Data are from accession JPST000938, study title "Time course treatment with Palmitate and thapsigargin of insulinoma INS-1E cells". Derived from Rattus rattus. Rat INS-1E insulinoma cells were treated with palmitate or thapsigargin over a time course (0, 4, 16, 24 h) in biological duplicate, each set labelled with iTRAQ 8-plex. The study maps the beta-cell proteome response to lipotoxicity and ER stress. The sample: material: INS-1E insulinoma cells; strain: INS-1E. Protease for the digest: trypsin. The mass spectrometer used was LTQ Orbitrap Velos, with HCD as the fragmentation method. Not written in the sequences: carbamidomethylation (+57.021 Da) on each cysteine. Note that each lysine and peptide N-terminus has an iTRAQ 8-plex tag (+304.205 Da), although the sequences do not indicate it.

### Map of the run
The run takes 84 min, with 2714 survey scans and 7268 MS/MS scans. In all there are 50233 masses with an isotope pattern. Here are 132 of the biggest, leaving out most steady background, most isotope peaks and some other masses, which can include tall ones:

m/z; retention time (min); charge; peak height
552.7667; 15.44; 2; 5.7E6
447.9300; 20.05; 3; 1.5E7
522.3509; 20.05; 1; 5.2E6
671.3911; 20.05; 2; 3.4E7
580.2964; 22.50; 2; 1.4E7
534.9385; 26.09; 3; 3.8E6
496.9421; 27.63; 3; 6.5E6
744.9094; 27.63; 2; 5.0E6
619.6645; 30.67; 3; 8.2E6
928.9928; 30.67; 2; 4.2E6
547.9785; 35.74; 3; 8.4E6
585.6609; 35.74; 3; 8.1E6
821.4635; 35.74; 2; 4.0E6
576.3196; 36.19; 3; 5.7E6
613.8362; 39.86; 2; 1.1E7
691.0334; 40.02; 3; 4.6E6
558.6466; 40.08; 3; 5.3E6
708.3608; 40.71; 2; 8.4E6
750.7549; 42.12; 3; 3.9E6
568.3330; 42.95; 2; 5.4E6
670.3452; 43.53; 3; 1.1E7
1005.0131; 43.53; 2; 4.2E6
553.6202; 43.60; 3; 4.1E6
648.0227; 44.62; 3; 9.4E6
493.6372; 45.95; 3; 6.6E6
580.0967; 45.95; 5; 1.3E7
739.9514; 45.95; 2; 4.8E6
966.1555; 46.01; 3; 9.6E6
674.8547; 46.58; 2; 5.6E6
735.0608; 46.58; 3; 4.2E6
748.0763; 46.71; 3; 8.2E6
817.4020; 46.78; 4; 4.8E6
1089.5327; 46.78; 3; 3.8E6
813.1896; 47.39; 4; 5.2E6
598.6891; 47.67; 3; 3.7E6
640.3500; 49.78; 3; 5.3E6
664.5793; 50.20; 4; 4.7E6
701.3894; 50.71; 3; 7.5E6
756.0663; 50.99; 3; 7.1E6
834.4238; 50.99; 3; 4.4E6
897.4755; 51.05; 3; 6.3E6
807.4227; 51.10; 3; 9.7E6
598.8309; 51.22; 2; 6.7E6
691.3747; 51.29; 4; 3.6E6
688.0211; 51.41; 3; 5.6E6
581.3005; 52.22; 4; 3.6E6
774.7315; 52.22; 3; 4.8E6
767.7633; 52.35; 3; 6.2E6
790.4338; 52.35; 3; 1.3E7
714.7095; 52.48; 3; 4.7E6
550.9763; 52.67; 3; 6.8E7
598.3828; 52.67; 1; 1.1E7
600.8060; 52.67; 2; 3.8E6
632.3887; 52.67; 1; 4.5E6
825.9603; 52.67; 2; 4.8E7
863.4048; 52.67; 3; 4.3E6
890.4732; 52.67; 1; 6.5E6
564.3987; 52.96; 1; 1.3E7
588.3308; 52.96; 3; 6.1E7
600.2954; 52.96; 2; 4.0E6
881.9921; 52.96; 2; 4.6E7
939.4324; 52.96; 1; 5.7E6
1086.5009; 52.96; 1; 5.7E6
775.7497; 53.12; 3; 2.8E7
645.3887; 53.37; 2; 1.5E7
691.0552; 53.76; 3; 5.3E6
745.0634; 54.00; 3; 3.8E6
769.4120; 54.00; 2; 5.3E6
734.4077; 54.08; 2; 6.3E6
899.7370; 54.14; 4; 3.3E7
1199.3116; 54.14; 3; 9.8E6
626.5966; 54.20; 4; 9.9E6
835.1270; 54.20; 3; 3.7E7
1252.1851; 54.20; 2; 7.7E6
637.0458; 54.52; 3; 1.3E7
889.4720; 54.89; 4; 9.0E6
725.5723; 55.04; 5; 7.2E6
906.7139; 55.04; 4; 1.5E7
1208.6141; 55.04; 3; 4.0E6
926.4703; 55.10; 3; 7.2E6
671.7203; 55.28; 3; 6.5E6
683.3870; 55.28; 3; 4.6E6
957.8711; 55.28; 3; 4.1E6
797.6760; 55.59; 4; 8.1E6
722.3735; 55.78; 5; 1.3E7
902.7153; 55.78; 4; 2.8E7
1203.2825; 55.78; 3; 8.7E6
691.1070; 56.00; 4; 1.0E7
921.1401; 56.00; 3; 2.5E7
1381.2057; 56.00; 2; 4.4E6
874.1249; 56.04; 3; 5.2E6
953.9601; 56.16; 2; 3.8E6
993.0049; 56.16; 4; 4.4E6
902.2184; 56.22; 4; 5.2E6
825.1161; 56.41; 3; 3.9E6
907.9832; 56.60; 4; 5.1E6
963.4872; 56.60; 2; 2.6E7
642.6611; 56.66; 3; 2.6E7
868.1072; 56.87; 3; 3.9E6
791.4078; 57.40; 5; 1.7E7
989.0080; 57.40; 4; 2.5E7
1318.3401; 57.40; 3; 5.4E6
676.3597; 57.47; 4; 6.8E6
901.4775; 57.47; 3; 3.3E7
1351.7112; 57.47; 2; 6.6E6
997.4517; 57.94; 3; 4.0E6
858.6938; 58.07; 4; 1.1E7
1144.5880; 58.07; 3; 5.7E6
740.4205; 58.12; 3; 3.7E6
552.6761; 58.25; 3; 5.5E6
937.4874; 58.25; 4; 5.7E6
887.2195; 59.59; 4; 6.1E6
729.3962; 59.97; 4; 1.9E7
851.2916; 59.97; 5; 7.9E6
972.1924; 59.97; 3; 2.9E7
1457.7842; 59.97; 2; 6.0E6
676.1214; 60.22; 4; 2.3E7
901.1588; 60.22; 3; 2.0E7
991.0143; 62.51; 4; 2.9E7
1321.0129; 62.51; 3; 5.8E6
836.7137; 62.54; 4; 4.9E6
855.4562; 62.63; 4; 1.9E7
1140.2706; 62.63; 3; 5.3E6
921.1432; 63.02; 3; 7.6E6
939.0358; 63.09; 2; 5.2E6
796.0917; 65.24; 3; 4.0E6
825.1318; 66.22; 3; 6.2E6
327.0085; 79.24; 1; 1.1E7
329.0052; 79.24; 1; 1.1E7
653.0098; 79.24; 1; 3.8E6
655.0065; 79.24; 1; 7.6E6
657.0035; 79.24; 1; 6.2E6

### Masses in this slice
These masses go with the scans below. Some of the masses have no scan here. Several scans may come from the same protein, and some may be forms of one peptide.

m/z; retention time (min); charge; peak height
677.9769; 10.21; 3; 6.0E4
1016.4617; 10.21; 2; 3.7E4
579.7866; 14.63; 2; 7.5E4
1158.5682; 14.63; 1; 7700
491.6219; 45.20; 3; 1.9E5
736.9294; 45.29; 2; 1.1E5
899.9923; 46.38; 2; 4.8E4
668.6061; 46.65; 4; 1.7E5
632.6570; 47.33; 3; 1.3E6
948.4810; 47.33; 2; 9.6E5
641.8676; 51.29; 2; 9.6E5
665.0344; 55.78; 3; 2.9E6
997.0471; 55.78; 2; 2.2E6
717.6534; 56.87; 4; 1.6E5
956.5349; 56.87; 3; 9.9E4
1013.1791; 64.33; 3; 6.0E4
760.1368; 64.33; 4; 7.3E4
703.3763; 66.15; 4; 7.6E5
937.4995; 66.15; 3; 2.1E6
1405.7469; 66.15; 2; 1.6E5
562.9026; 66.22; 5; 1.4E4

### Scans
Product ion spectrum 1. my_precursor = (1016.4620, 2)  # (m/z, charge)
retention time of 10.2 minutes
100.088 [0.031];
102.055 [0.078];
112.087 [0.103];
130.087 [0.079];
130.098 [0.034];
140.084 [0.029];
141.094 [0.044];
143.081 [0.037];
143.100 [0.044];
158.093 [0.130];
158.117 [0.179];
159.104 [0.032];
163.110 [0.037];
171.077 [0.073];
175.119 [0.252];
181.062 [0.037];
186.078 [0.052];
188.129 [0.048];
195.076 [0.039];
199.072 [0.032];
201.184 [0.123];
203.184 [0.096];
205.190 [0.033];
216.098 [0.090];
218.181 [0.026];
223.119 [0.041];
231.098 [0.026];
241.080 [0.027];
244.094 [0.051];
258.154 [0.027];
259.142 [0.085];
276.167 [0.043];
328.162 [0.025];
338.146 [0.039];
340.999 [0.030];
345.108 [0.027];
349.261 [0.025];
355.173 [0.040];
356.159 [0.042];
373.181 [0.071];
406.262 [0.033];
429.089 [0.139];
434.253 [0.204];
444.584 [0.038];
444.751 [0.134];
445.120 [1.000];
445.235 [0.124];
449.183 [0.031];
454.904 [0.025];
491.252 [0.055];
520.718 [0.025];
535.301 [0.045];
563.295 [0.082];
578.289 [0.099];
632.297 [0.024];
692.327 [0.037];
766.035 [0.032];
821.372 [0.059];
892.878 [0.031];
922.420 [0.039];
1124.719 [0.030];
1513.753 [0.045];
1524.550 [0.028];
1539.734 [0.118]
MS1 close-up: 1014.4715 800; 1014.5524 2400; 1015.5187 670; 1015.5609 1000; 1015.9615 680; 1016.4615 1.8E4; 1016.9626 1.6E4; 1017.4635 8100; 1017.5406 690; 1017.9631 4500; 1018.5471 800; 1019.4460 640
Potential peptides: {"EEEM(ox)RDTNESTNTR": "secure"}
Labelled peaks: y1 175.119; y2 276.167; y4 491.252; y5 578.289; y7 821.372; y8 922.420; b1 434.253; b2 563.295; b3 692.327; y1-NH3 158.093; y2-H2O 258.154; y2-NH3 259.142; y3-NH3 373.181; a1 406.262; a2 535.301; immonium E 102.055; immonium R-NH3 112.087

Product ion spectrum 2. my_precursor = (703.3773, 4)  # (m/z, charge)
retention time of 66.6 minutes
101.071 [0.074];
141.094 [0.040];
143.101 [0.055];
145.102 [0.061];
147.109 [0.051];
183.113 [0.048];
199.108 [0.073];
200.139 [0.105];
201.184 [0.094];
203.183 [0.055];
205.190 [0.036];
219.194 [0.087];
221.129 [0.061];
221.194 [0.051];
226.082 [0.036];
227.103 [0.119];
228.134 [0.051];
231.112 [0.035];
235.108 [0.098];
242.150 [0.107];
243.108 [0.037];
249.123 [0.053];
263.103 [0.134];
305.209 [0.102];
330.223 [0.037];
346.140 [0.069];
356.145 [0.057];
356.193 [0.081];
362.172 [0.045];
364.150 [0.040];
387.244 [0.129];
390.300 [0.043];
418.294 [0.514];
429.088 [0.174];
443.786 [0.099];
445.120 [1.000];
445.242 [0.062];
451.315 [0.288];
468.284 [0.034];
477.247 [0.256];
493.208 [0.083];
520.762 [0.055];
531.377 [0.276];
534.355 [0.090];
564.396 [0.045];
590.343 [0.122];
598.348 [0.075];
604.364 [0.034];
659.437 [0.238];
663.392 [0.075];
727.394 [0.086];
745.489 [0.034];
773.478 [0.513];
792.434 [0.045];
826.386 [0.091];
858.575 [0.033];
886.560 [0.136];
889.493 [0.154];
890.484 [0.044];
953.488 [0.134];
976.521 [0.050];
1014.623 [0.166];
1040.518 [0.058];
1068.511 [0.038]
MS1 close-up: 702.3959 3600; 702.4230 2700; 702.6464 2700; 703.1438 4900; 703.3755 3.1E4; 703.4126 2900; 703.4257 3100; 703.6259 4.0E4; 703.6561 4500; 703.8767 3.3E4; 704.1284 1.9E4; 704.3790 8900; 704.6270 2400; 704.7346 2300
Potential peptides: {"ILQNIQVFDFTFSPEEM(ox)K": "secure"}
Labelled peaks: y1 451.315; y2 598.348; y3 727.394; y5 953.488; y5++ 477.247; y6 1040.518; y6++ 520.762; b1 418.294; b2 531.377; b3 659.437; b4 773.478; b5 886.560; b6 1014.623; y2-CH4SO 534.355; y3-CH4SO 663.392; y4-CH4SO 792.434; y5-CH4SO 889.493; y5-CH4SO++ 445.242; y6-CH4SO 976.521; a1 390.300; a4 745.489; a5 858.575; int. DFT-H2O 346.140; int. PEE 356.145; int. LQN 356.193; int. VFD 362.172; int. DFT 364.150; immonium Q 101.071; cleaved tag 305.209; y5-CH4SO isotope 890.484

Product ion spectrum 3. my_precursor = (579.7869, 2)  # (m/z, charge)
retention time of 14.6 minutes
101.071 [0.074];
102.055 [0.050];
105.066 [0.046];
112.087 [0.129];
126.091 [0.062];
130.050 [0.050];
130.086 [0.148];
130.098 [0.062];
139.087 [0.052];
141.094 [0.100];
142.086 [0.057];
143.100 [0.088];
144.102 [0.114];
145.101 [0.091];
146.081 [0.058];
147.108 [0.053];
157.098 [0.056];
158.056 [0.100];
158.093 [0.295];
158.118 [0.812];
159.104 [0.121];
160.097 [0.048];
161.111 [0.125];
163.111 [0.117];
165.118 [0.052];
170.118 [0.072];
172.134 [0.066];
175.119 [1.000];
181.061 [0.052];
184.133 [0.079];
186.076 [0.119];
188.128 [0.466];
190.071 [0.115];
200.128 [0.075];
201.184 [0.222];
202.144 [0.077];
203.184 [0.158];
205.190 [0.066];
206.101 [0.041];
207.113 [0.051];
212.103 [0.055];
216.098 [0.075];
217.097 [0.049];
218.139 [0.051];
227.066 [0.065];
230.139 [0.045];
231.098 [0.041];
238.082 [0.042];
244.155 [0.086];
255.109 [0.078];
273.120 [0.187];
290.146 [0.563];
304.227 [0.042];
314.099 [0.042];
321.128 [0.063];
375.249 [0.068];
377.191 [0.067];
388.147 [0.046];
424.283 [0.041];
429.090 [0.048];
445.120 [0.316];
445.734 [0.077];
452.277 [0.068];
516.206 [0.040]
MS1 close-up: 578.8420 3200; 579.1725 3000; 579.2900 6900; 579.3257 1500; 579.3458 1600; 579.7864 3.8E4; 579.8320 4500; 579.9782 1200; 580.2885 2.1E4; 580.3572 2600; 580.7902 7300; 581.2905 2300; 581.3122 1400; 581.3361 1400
Potential peptides: {"FSSQDDR": "secure"}
Labelled peaks: y1 175.119; y2 290.146; b1 452.277; y1-NH3 158.093; y2-NH3 273.120; y3-NH3 388.147; y4-NH3 516.206; a1 424.283; immonium Q 101.071; immonium R-NH3 112.087

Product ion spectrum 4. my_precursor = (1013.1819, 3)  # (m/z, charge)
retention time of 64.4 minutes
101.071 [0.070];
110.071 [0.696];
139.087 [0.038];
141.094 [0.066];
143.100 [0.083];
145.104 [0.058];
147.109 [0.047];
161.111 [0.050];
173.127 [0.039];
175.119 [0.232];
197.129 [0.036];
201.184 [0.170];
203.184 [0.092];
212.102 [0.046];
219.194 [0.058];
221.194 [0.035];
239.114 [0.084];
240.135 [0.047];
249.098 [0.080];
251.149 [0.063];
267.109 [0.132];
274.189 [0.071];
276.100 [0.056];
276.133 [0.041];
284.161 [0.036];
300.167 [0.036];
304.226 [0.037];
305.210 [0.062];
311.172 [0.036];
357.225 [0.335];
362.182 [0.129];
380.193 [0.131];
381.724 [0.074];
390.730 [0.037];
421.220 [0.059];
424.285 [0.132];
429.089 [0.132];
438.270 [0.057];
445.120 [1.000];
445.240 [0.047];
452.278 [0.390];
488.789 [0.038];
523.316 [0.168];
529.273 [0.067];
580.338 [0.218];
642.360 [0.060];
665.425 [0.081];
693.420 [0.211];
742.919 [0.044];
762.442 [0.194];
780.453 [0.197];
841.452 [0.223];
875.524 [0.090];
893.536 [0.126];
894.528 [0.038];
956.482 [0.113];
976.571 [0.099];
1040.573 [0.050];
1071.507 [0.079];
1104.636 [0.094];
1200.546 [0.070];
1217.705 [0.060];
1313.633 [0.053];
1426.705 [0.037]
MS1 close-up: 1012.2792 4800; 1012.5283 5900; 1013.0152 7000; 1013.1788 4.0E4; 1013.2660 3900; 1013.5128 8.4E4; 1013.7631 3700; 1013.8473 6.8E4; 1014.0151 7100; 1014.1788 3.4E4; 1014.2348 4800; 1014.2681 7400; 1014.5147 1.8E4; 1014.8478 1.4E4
Potential peptides: {"FAGLSLM(ox)QLHELLEDDAQLGDM(ox)VR": "probable"}
Labelled peaks: y1 175.119; y2 274.189; y3 421.220; b1 452.278; b2 523.316; b3 580.338; b4 693.420; b5 780.453; b6 893.536; b7 1040.573; y3-CH4SO 357.225; y5-CH4SO 529.273; y6-CH4SO 642.360; y8-CH4SO 841.452; y9-CH4SO 956.482; y10-CH4SO 1071.507; y11-CH4SO 1200.546; y12-CH4SO 1313.633; y13-CH4SO 1426.705; b5-H2O 762.442; b6-H2O 875.524; b7-CH4SO 976.571; b8-CH4SO 1104.636; b9-CH4SO 1217.705; a1 424.285; a4 665.425; int. LHE-H2O 362.182; int. LHE 380.193; immonium Q 101.071; immonium H 110.071; cleaved tag 305.210; b6 isotope 894.528

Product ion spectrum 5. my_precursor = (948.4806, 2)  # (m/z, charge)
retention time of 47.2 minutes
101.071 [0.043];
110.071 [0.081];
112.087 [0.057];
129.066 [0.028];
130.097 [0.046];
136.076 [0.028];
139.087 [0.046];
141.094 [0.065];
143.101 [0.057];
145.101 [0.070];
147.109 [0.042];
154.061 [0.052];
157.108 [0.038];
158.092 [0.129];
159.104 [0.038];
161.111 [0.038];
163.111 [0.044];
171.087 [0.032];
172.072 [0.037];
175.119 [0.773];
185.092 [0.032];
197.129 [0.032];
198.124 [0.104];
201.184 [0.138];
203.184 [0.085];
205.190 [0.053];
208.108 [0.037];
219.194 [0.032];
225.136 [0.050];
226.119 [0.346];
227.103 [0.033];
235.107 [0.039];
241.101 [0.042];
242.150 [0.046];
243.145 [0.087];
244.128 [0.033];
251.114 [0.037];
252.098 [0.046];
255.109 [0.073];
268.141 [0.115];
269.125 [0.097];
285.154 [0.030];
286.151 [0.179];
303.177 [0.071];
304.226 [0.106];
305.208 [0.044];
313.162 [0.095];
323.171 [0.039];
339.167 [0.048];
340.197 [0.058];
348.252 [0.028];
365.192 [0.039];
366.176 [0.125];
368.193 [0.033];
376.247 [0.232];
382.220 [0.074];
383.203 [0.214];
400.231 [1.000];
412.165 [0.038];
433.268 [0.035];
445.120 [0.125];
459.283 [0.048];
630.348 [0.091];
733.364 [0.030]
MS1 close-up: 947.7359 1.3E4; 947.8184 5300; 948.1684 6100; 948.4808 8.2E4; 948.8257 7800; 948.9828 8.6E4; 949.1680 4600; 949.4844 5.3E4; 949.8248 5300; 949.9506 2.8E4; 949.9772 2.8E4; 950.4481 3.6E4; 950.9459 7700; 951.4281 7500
Potential peptides: {"AM(ox)GNLQIDFADPQR": "probable"}
Labelled peaks: y1 175.119; y2 303.177; y3 400.231; y6 733.364; b1 376.247; y1-H2O 157.108; y1-NH3 158.092; y2-NH3 286.151; y3-H2O 382.220; y3-NH3 383.203; b2-CH4SO 459.283; b4-CH4SO 630.348; a1 348.252; int. GN 172.072; int. PQ-CO 198.124; int. PQ 226.119; int. LQ 242.150; int. GNL 285.154; immonium Q 101.071; immonium R-NH3 112.087; cleaved tag 305.208

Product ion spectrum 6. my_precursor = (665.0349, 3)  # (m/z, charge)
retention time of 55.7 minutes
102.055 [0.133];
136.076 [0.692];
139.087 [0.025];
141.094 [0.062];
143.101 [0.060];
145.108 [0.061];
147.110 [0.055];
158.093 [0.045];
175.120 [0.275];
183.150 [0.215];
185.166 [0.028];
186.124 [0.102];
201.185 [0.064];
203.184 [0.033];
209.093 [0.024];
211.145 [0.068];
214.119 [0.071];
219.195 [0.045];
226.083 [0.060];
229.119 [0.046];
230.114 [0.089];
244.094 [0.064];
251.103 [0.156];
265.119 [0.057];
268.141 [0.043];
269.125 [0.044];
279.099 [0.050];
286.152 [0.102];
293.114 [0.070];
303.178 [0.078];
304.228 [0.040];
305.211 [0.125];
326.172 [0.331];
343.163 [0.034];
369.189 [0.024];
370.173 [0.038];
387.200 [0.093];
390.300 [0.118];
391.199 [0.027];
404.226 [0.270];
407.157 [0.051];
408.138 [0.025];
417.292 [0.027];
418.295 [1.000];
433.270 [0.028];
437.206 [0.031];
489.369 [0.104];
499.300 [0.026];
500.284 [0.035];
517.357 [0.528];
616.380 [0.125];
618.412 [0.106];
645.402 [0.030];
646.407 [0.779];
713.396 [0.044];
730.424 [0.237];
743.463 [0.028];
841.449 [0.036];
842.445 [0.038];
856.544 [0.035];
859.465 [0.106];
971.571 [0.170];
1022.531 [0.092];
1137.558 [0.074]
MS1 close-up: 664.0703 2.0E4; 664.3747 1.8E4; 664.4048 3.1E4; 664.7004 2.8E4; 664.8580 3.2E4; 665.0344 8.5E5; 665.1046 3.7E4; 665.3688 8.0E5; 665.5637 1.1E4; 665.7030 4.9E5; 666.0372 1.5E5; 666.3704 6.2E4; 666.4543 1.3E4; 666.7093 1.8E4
Potential peptides: {"LVEPLDYENVITQR": "secure"}
Labelled peaks: y1 175.120; y2 303.178; y3 404.226; y5 616.380; y6 730.424; y7 859.465; y8 1022.531; y9 1137.558; b1 418.295; b3 646.407; b4 743.463; b5 856.544; b6 971.571; y1-NH3 158.093; y2-NH3 286.152; y3-NH3 387.200; y4-H2O 499.300; y4-NH3 500.284; y6-NH3 713.396; y7-H2O 841.449; y7-NH3 842.445; a1 390.300; a2 489.369; a3 618.412; int. PL-CO 183.150; int. NV-CO 186.124; int. PL 211.145; int. NV 214.119; int. EN-H2O 226.083; int. VE 229.119; int. TQ 230.114; int. EN 244.094; int. DY-CO 251.103; int. YE-CO 265.119; int. DY 279.099; int. YE 293.114; int. VEP 326.172; int. ENV 343.163; int. YEN 407.157; int. DYE 408.138; immonium E 102.055; immonium Y 136.076; cleaved tag 305.211

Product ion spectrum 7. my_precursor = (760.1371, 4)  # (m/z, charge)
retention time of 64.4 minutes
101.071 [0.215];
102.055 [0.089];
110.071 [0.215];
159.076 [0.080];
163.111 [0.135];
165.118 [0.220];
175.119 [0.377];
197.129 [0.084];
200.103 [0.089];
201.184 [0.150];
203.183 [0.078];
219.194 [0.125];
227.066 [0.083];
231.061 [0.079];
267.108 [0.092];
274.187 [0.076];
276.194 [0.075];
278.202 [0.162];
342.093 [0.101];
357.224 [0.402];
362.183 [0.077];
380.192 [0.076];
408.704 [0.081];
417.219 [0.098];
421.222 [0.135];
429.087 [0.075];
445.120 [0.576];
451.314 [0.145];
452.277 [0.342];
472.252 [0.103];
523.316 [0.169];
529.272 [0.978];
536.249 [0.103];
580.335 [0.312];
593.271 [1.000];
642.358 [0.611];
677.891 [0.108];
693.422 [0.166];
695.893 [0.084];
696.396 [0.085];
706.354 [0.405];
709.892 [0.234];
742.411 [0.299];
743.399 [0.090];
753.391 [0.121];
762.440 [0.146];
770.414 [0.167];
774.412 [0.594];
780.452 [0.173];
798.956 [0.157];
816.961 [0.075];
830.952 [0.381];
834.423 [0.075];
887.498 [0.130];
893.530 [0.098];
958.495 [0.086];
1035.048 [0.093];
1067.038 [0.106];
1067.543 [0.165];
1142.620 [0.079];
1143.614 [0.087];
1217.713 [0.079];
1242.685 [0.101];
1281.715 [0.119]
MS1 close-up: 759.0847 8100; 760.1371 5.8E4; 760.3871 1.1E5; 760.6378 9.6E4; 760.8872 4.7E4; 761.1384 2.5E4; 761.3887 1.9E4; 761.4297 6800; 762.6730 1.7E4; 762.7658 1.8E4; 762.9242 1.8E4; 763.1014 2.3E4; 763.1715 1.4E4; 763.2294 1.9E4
Same neutral mass as scan 4, in a different charge state and at about the same time. The peaks in common include scan 4's b2, b3, b4, b5, b6, y1, y2 and y3.
Potential peptides: {"FAGLSLM(ox)QLHELLEDDAQLGDM(ox)VR": "secure"}
Labelled peaks: y1 175.119; y2 274.187; y3 421.222; y4 536.249; y5 593.271; y6 706.354; y7 834.423; b1 452.277; b2 523.316; b3 580.335; b4 693.422; b5 780.452; b6 893.530; b9 1281.715; b10++ 709.892; b11++ 774.412; b12++ 830.952; b13++ 887.498; b16++ 1067.038; y3-CH4SO 357.224; y4-CH4SO 472.252; y5-CH4SO 529.272; y6-CH4SO 642.358; y7-CH4SO 770.414; y7-H2O++ 408.704; b5-H2O 762.440; b9-CH4SO 1217.713; int. AQ 200.103; int. DD 231.061; int. HE 267.108; int. LHE-H2O 362.183; int. LHE 380.192; immonium Q 101.071; immonium E 102.055; immonium H 110.071; b16++ isotope 1067.543

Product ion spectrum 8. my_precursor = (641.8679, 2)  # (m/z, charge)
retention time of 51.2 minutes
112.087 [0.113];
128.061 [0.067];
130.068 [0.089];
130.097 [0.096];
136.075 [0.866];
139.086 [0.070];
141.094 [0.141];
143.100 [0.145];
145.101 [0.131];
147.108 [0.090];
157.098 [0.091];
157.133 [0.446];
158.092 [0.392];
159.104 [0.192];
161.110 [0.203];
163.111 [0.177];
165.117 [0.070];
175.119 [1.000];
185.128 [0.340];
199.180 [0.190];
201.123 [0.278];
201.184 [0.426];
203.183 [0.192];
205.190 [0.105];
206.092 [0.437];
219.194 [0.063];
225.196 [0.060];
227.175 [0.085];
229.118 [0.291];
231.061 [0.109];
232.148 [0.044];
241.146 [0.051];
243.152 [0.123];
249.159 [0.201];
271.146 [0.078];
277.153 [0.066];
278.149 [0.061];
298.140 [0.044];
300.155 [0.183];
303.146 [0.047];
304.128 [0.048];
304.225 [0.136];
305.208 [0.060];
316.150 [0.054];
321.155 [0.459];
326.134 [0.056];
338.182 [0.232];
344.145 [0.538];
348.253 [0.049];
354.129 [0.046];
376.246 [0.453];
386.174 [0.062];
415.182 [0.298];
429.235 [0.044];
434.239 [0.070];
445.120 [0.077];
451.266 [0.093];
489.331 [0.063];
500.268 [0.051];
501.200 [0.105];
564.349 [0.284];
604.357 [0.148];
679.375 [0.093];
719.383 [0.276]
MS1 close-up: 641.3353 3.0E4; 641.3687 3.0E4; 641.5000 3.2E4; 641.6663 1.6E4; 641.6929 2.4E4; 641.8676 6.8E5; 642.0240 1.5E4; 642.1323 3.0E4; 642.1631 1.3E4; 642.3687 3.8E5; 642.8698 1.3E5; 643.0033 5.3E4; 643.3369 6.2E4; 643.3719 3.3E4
Potential peptides: {"ALDDIIYR": "secure"}
Labelled peaks: y1 175.119; y2 338.182; y3 451.266; y4 564.349; y5 679.375; b1 376.246; b2 489.331; b3 604.357; b4 719.383; y1-NH3 158.092; y2-NH3 321.155; y3-NH3 434.239; a1 348.253; int. LDD 344.145; immonium R-NH3 112.087; immonium Y 136.075; cleaved tag 305.208

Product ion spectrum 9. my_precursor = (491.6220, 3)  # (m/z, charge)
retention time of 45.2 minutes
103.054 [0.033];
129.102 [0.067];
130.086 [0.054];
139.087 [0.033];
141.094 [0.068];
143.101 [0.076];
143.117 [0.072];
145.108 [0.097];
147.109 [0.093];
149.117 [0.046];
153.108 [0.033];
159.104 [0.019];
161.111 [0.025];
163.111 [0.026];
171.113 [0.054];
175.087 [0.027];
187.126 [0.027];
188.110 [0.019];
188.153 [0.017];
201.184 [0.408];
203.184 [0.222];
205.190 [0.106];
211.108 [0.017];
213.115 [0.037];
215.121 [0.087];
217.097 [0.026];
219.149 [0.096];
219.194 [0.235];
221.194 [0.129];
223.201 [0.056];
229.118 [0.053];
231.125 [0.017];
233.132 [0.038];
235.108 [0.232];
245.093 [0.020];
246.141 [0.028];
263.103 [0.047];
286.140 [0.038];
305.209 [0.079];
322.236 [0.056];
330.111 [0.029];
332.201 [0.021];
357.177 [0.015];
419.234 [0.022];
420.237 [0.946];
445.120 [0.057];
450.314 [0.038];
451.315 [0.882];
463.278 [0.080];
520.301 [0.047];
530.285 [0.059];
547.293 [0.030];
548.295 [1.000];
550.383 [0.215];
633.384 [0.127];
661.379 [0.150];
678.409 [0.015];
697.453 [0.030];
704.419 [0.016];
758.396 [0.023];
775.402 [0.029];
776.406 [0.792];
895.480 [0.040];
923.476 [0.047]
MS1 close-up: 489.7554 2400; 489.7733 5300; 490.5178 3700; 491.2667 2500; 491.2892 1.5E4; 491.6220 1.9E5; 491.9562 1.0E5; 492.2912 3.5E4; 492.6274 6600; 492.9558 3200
Potential peptides: {"DAGLDFVK": "secure"}
Labelled peaks: y1 451.315; y2 550.383; y3 697.453; b1 420.237; b3 548.295; b4 661.379; b5 776.406; b6 923.476; b3-H2O 530.285; b5-H2O 758.396; a3 520.301; a4 633.384; a6 895.480; int. GL-CO 143.117; int. GL 171.113; int. LD 229.118; int. DF-CO 235.108; int. DF 263.103; int. GLD 286.140; int. AGLD 357.177; cleaved tag 305.209

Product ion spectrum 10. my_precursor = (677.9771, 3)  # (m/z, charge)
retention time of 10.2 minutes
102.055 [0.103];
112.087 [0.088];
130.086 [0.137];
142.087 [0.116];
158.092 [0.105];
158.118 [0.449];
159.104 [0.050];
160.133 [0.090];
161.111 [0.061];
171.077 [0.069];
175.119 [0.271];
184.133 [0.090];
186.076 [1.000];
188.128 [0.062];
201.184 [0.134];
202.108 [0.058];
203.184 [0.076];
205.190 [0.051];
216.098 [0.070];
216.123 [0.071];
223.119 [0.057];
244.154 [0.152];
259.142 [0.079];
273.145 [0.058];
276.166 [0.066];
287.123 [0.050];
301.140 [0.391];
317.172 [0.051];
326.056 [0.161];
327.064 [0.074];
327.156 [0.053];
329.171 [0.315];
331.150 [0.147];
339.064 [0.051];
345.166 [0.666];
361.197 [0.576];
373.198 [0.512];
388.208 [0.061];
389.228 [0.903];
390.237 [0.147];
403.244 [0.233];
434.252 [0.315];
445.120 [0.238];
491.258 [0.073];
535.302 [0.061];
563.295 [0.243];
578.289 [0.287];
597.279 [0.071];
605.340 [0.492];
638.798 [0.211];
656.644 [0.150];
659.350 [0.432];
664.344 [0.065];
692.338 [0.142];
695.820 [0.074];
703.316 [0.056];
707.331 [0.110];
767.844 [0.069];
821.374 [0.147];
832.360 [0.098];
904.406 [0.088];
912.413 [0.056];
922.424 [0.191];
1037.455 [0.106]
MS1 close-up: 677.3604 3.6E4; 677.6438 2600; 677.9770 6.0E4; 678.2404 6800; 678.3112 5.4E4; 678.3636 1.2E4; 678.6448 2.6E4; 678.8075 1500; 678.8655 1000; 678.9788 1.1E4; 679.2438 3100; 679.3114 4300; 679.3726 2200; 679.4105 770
Same neutral mass as scan 1, at another charge and at about the same time. Shared peaks include scan 1's b2, b3, y1, y2, y4, y5, y7 and y8.
Potential peptides: {"EEEM(ox)RDTNESTNTR": "secure"}
Labelled peaks: y1 175.119; y2 276.166; y4 491.258; y5 578.289; y6 707.331; y7 821.374; y8 922.424; y9 1037.455; y10++ 597.279; b1 434.252; b2 563.295; b3 692.338; y1-NH3 158.092; y2-NH3 259.142; y6-H2O++ 345.166; y8-H2O 904.406; a2 535.302; a3 664.344; precursor-CH4SO+++ 656.644; immonium E 102.055; immonium R-NH3 112.087

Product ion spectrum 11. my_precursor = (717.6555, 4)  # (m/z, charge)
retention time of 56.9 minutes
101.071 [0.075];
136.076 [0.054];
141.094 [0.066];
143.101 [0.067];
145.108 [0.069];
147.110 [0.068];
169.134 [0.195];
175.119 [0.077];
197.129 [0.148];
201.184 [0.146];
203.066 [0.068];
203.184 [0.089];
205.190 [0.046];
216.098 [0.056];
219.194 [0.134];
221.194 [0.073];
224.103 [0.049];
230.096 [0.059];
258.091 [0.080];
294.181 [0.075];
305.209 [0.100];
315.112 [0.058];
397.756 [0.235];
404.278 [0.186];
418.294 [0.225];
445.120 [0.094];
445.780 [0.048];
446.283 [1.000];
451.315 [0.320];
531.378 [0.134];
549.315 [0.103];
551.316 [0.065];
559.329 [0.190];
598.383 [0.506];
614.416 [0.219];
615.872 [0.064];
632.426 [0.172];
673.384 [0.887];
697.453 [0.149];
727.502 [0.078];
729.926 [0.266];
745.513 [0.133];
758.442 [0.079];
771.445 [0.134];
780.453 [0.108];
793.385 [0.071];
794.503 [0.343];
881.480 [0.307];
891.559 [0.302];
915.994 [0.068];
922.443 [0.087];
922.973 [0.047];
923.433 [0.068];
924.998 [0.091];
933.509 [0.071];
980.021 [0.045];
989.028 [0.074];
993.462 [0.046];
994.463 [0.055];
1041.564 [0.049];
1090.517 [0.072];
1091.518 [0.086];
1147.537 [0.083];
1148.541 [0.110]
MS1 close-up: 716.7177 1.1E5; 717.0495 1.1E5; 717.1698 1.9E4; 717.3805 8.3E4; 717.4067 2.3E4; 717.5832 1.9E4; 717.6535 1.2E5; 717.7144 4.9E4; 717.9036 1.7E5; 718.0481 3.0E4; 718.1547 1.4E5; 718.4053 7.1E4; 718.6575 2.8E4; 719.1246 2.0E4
Potential peptides: {"VSLERLDLDLTSDSQPPVFK": "secure"}
Labelled peaks: y1 451.315; y2 598.383; y3 697.453; y4 794.503; y4++ 397.756; y5 891.559; y5++ 446.283; b1 404.278; b7++ 559.329; b8++ 615.872; b9++ 673.384; b10++ 729.926; b11++ 780.453; b13++ 881.480; b14++ 924.998; b15++ 989.028; b11-H2O++ 771.445; b14-H2O++ 915.994; b15-H2O++ 980.021; int. PV-CO 169.134; int. PV 197.129; int. SD 203.066; int. SQ 216.098; int. PPV 294.181; immonium Q 101.071; cleaved tag 305.209
Further peaks fit a co-eluting peptide: LLTLPCGPAEEDFVQR [z=3] - y1 175.119; b2 531.378; y4 549.315; b3 632.426; b4 745.513; y6 793.385; y8 993.462; y9 1090.517; y10 1147.537

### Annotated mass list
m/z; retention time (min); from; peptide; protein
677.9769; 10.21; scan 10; EEEM(ox)RDTNESTNTR; Tmed10
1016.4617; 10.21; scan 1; EEEM(ox)RDTNESTNTR; Tmed10
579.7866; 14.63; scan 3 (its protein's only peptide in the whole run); FSSQDDR; Pnisr (rests on one peptide)
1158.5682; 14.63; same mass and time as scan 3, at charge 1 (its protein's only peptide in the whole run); FSSQDDR; Pnisr (rests on one peptide)
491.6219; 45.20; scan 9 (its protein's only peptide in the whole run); DAGLDFVK; Lrch3 (rests on one peptide)
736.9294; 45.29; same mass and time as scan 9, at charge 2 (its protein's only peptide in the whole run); DAGLDFVK; Lrch3 (rests on one peptide)
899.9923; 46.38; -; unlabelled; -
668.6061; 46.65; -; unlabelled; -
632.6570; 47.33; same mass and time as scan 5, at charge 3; AM(ox)GNLQIDFADPQR; Gnai2
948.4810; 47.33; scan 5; AM(ox)GNLQIDFADPQR; Gnai2
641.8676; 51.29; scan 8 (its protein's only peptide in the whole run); ALDDIIYR; Hycc1 (rests on one peptide)
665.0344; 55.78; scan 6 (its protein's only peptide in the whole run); LVEPLDYENVITQR; Dock11 (rests on one peptide)
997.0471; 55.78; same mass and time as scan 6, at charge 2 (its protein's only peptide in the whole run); LVEPLDYENVITQR; Dock11 (rests on one peptide)
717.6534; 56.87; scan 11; VSLERLDLDLTSDSQPPVFK; Trim28
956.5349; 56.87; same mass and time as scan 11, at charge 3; VSLERLDLDLTSDSQPPVFK; Trim28
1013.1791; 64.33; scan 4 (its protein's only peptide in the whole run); FAGLSLM(ox)QLHELLEDDAQLGDM(ox)VR; Vps37b (rests on one peptide)
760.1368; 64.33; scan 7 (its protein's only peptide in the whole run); FAGLSLM(ox)QLHELLEDDAQLGDM(ox)VR; Vps37b (rests on one peptide)
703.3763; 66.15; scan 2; ILQNIQVFDFTFSPEEM(ox)K; Akr1a1
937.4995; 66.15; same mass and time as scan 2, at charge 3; ILQNIQVFDFTFSPEEM(ox)K; Akr1a1
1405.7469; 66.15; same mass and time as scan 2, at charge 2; ILQNIQVFDFTFSPEEM(ox)K; Akr1a1
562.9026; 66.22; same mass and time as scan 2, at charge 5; ILQNIQVFDFTFSPEEM(ox)K; Akr1a1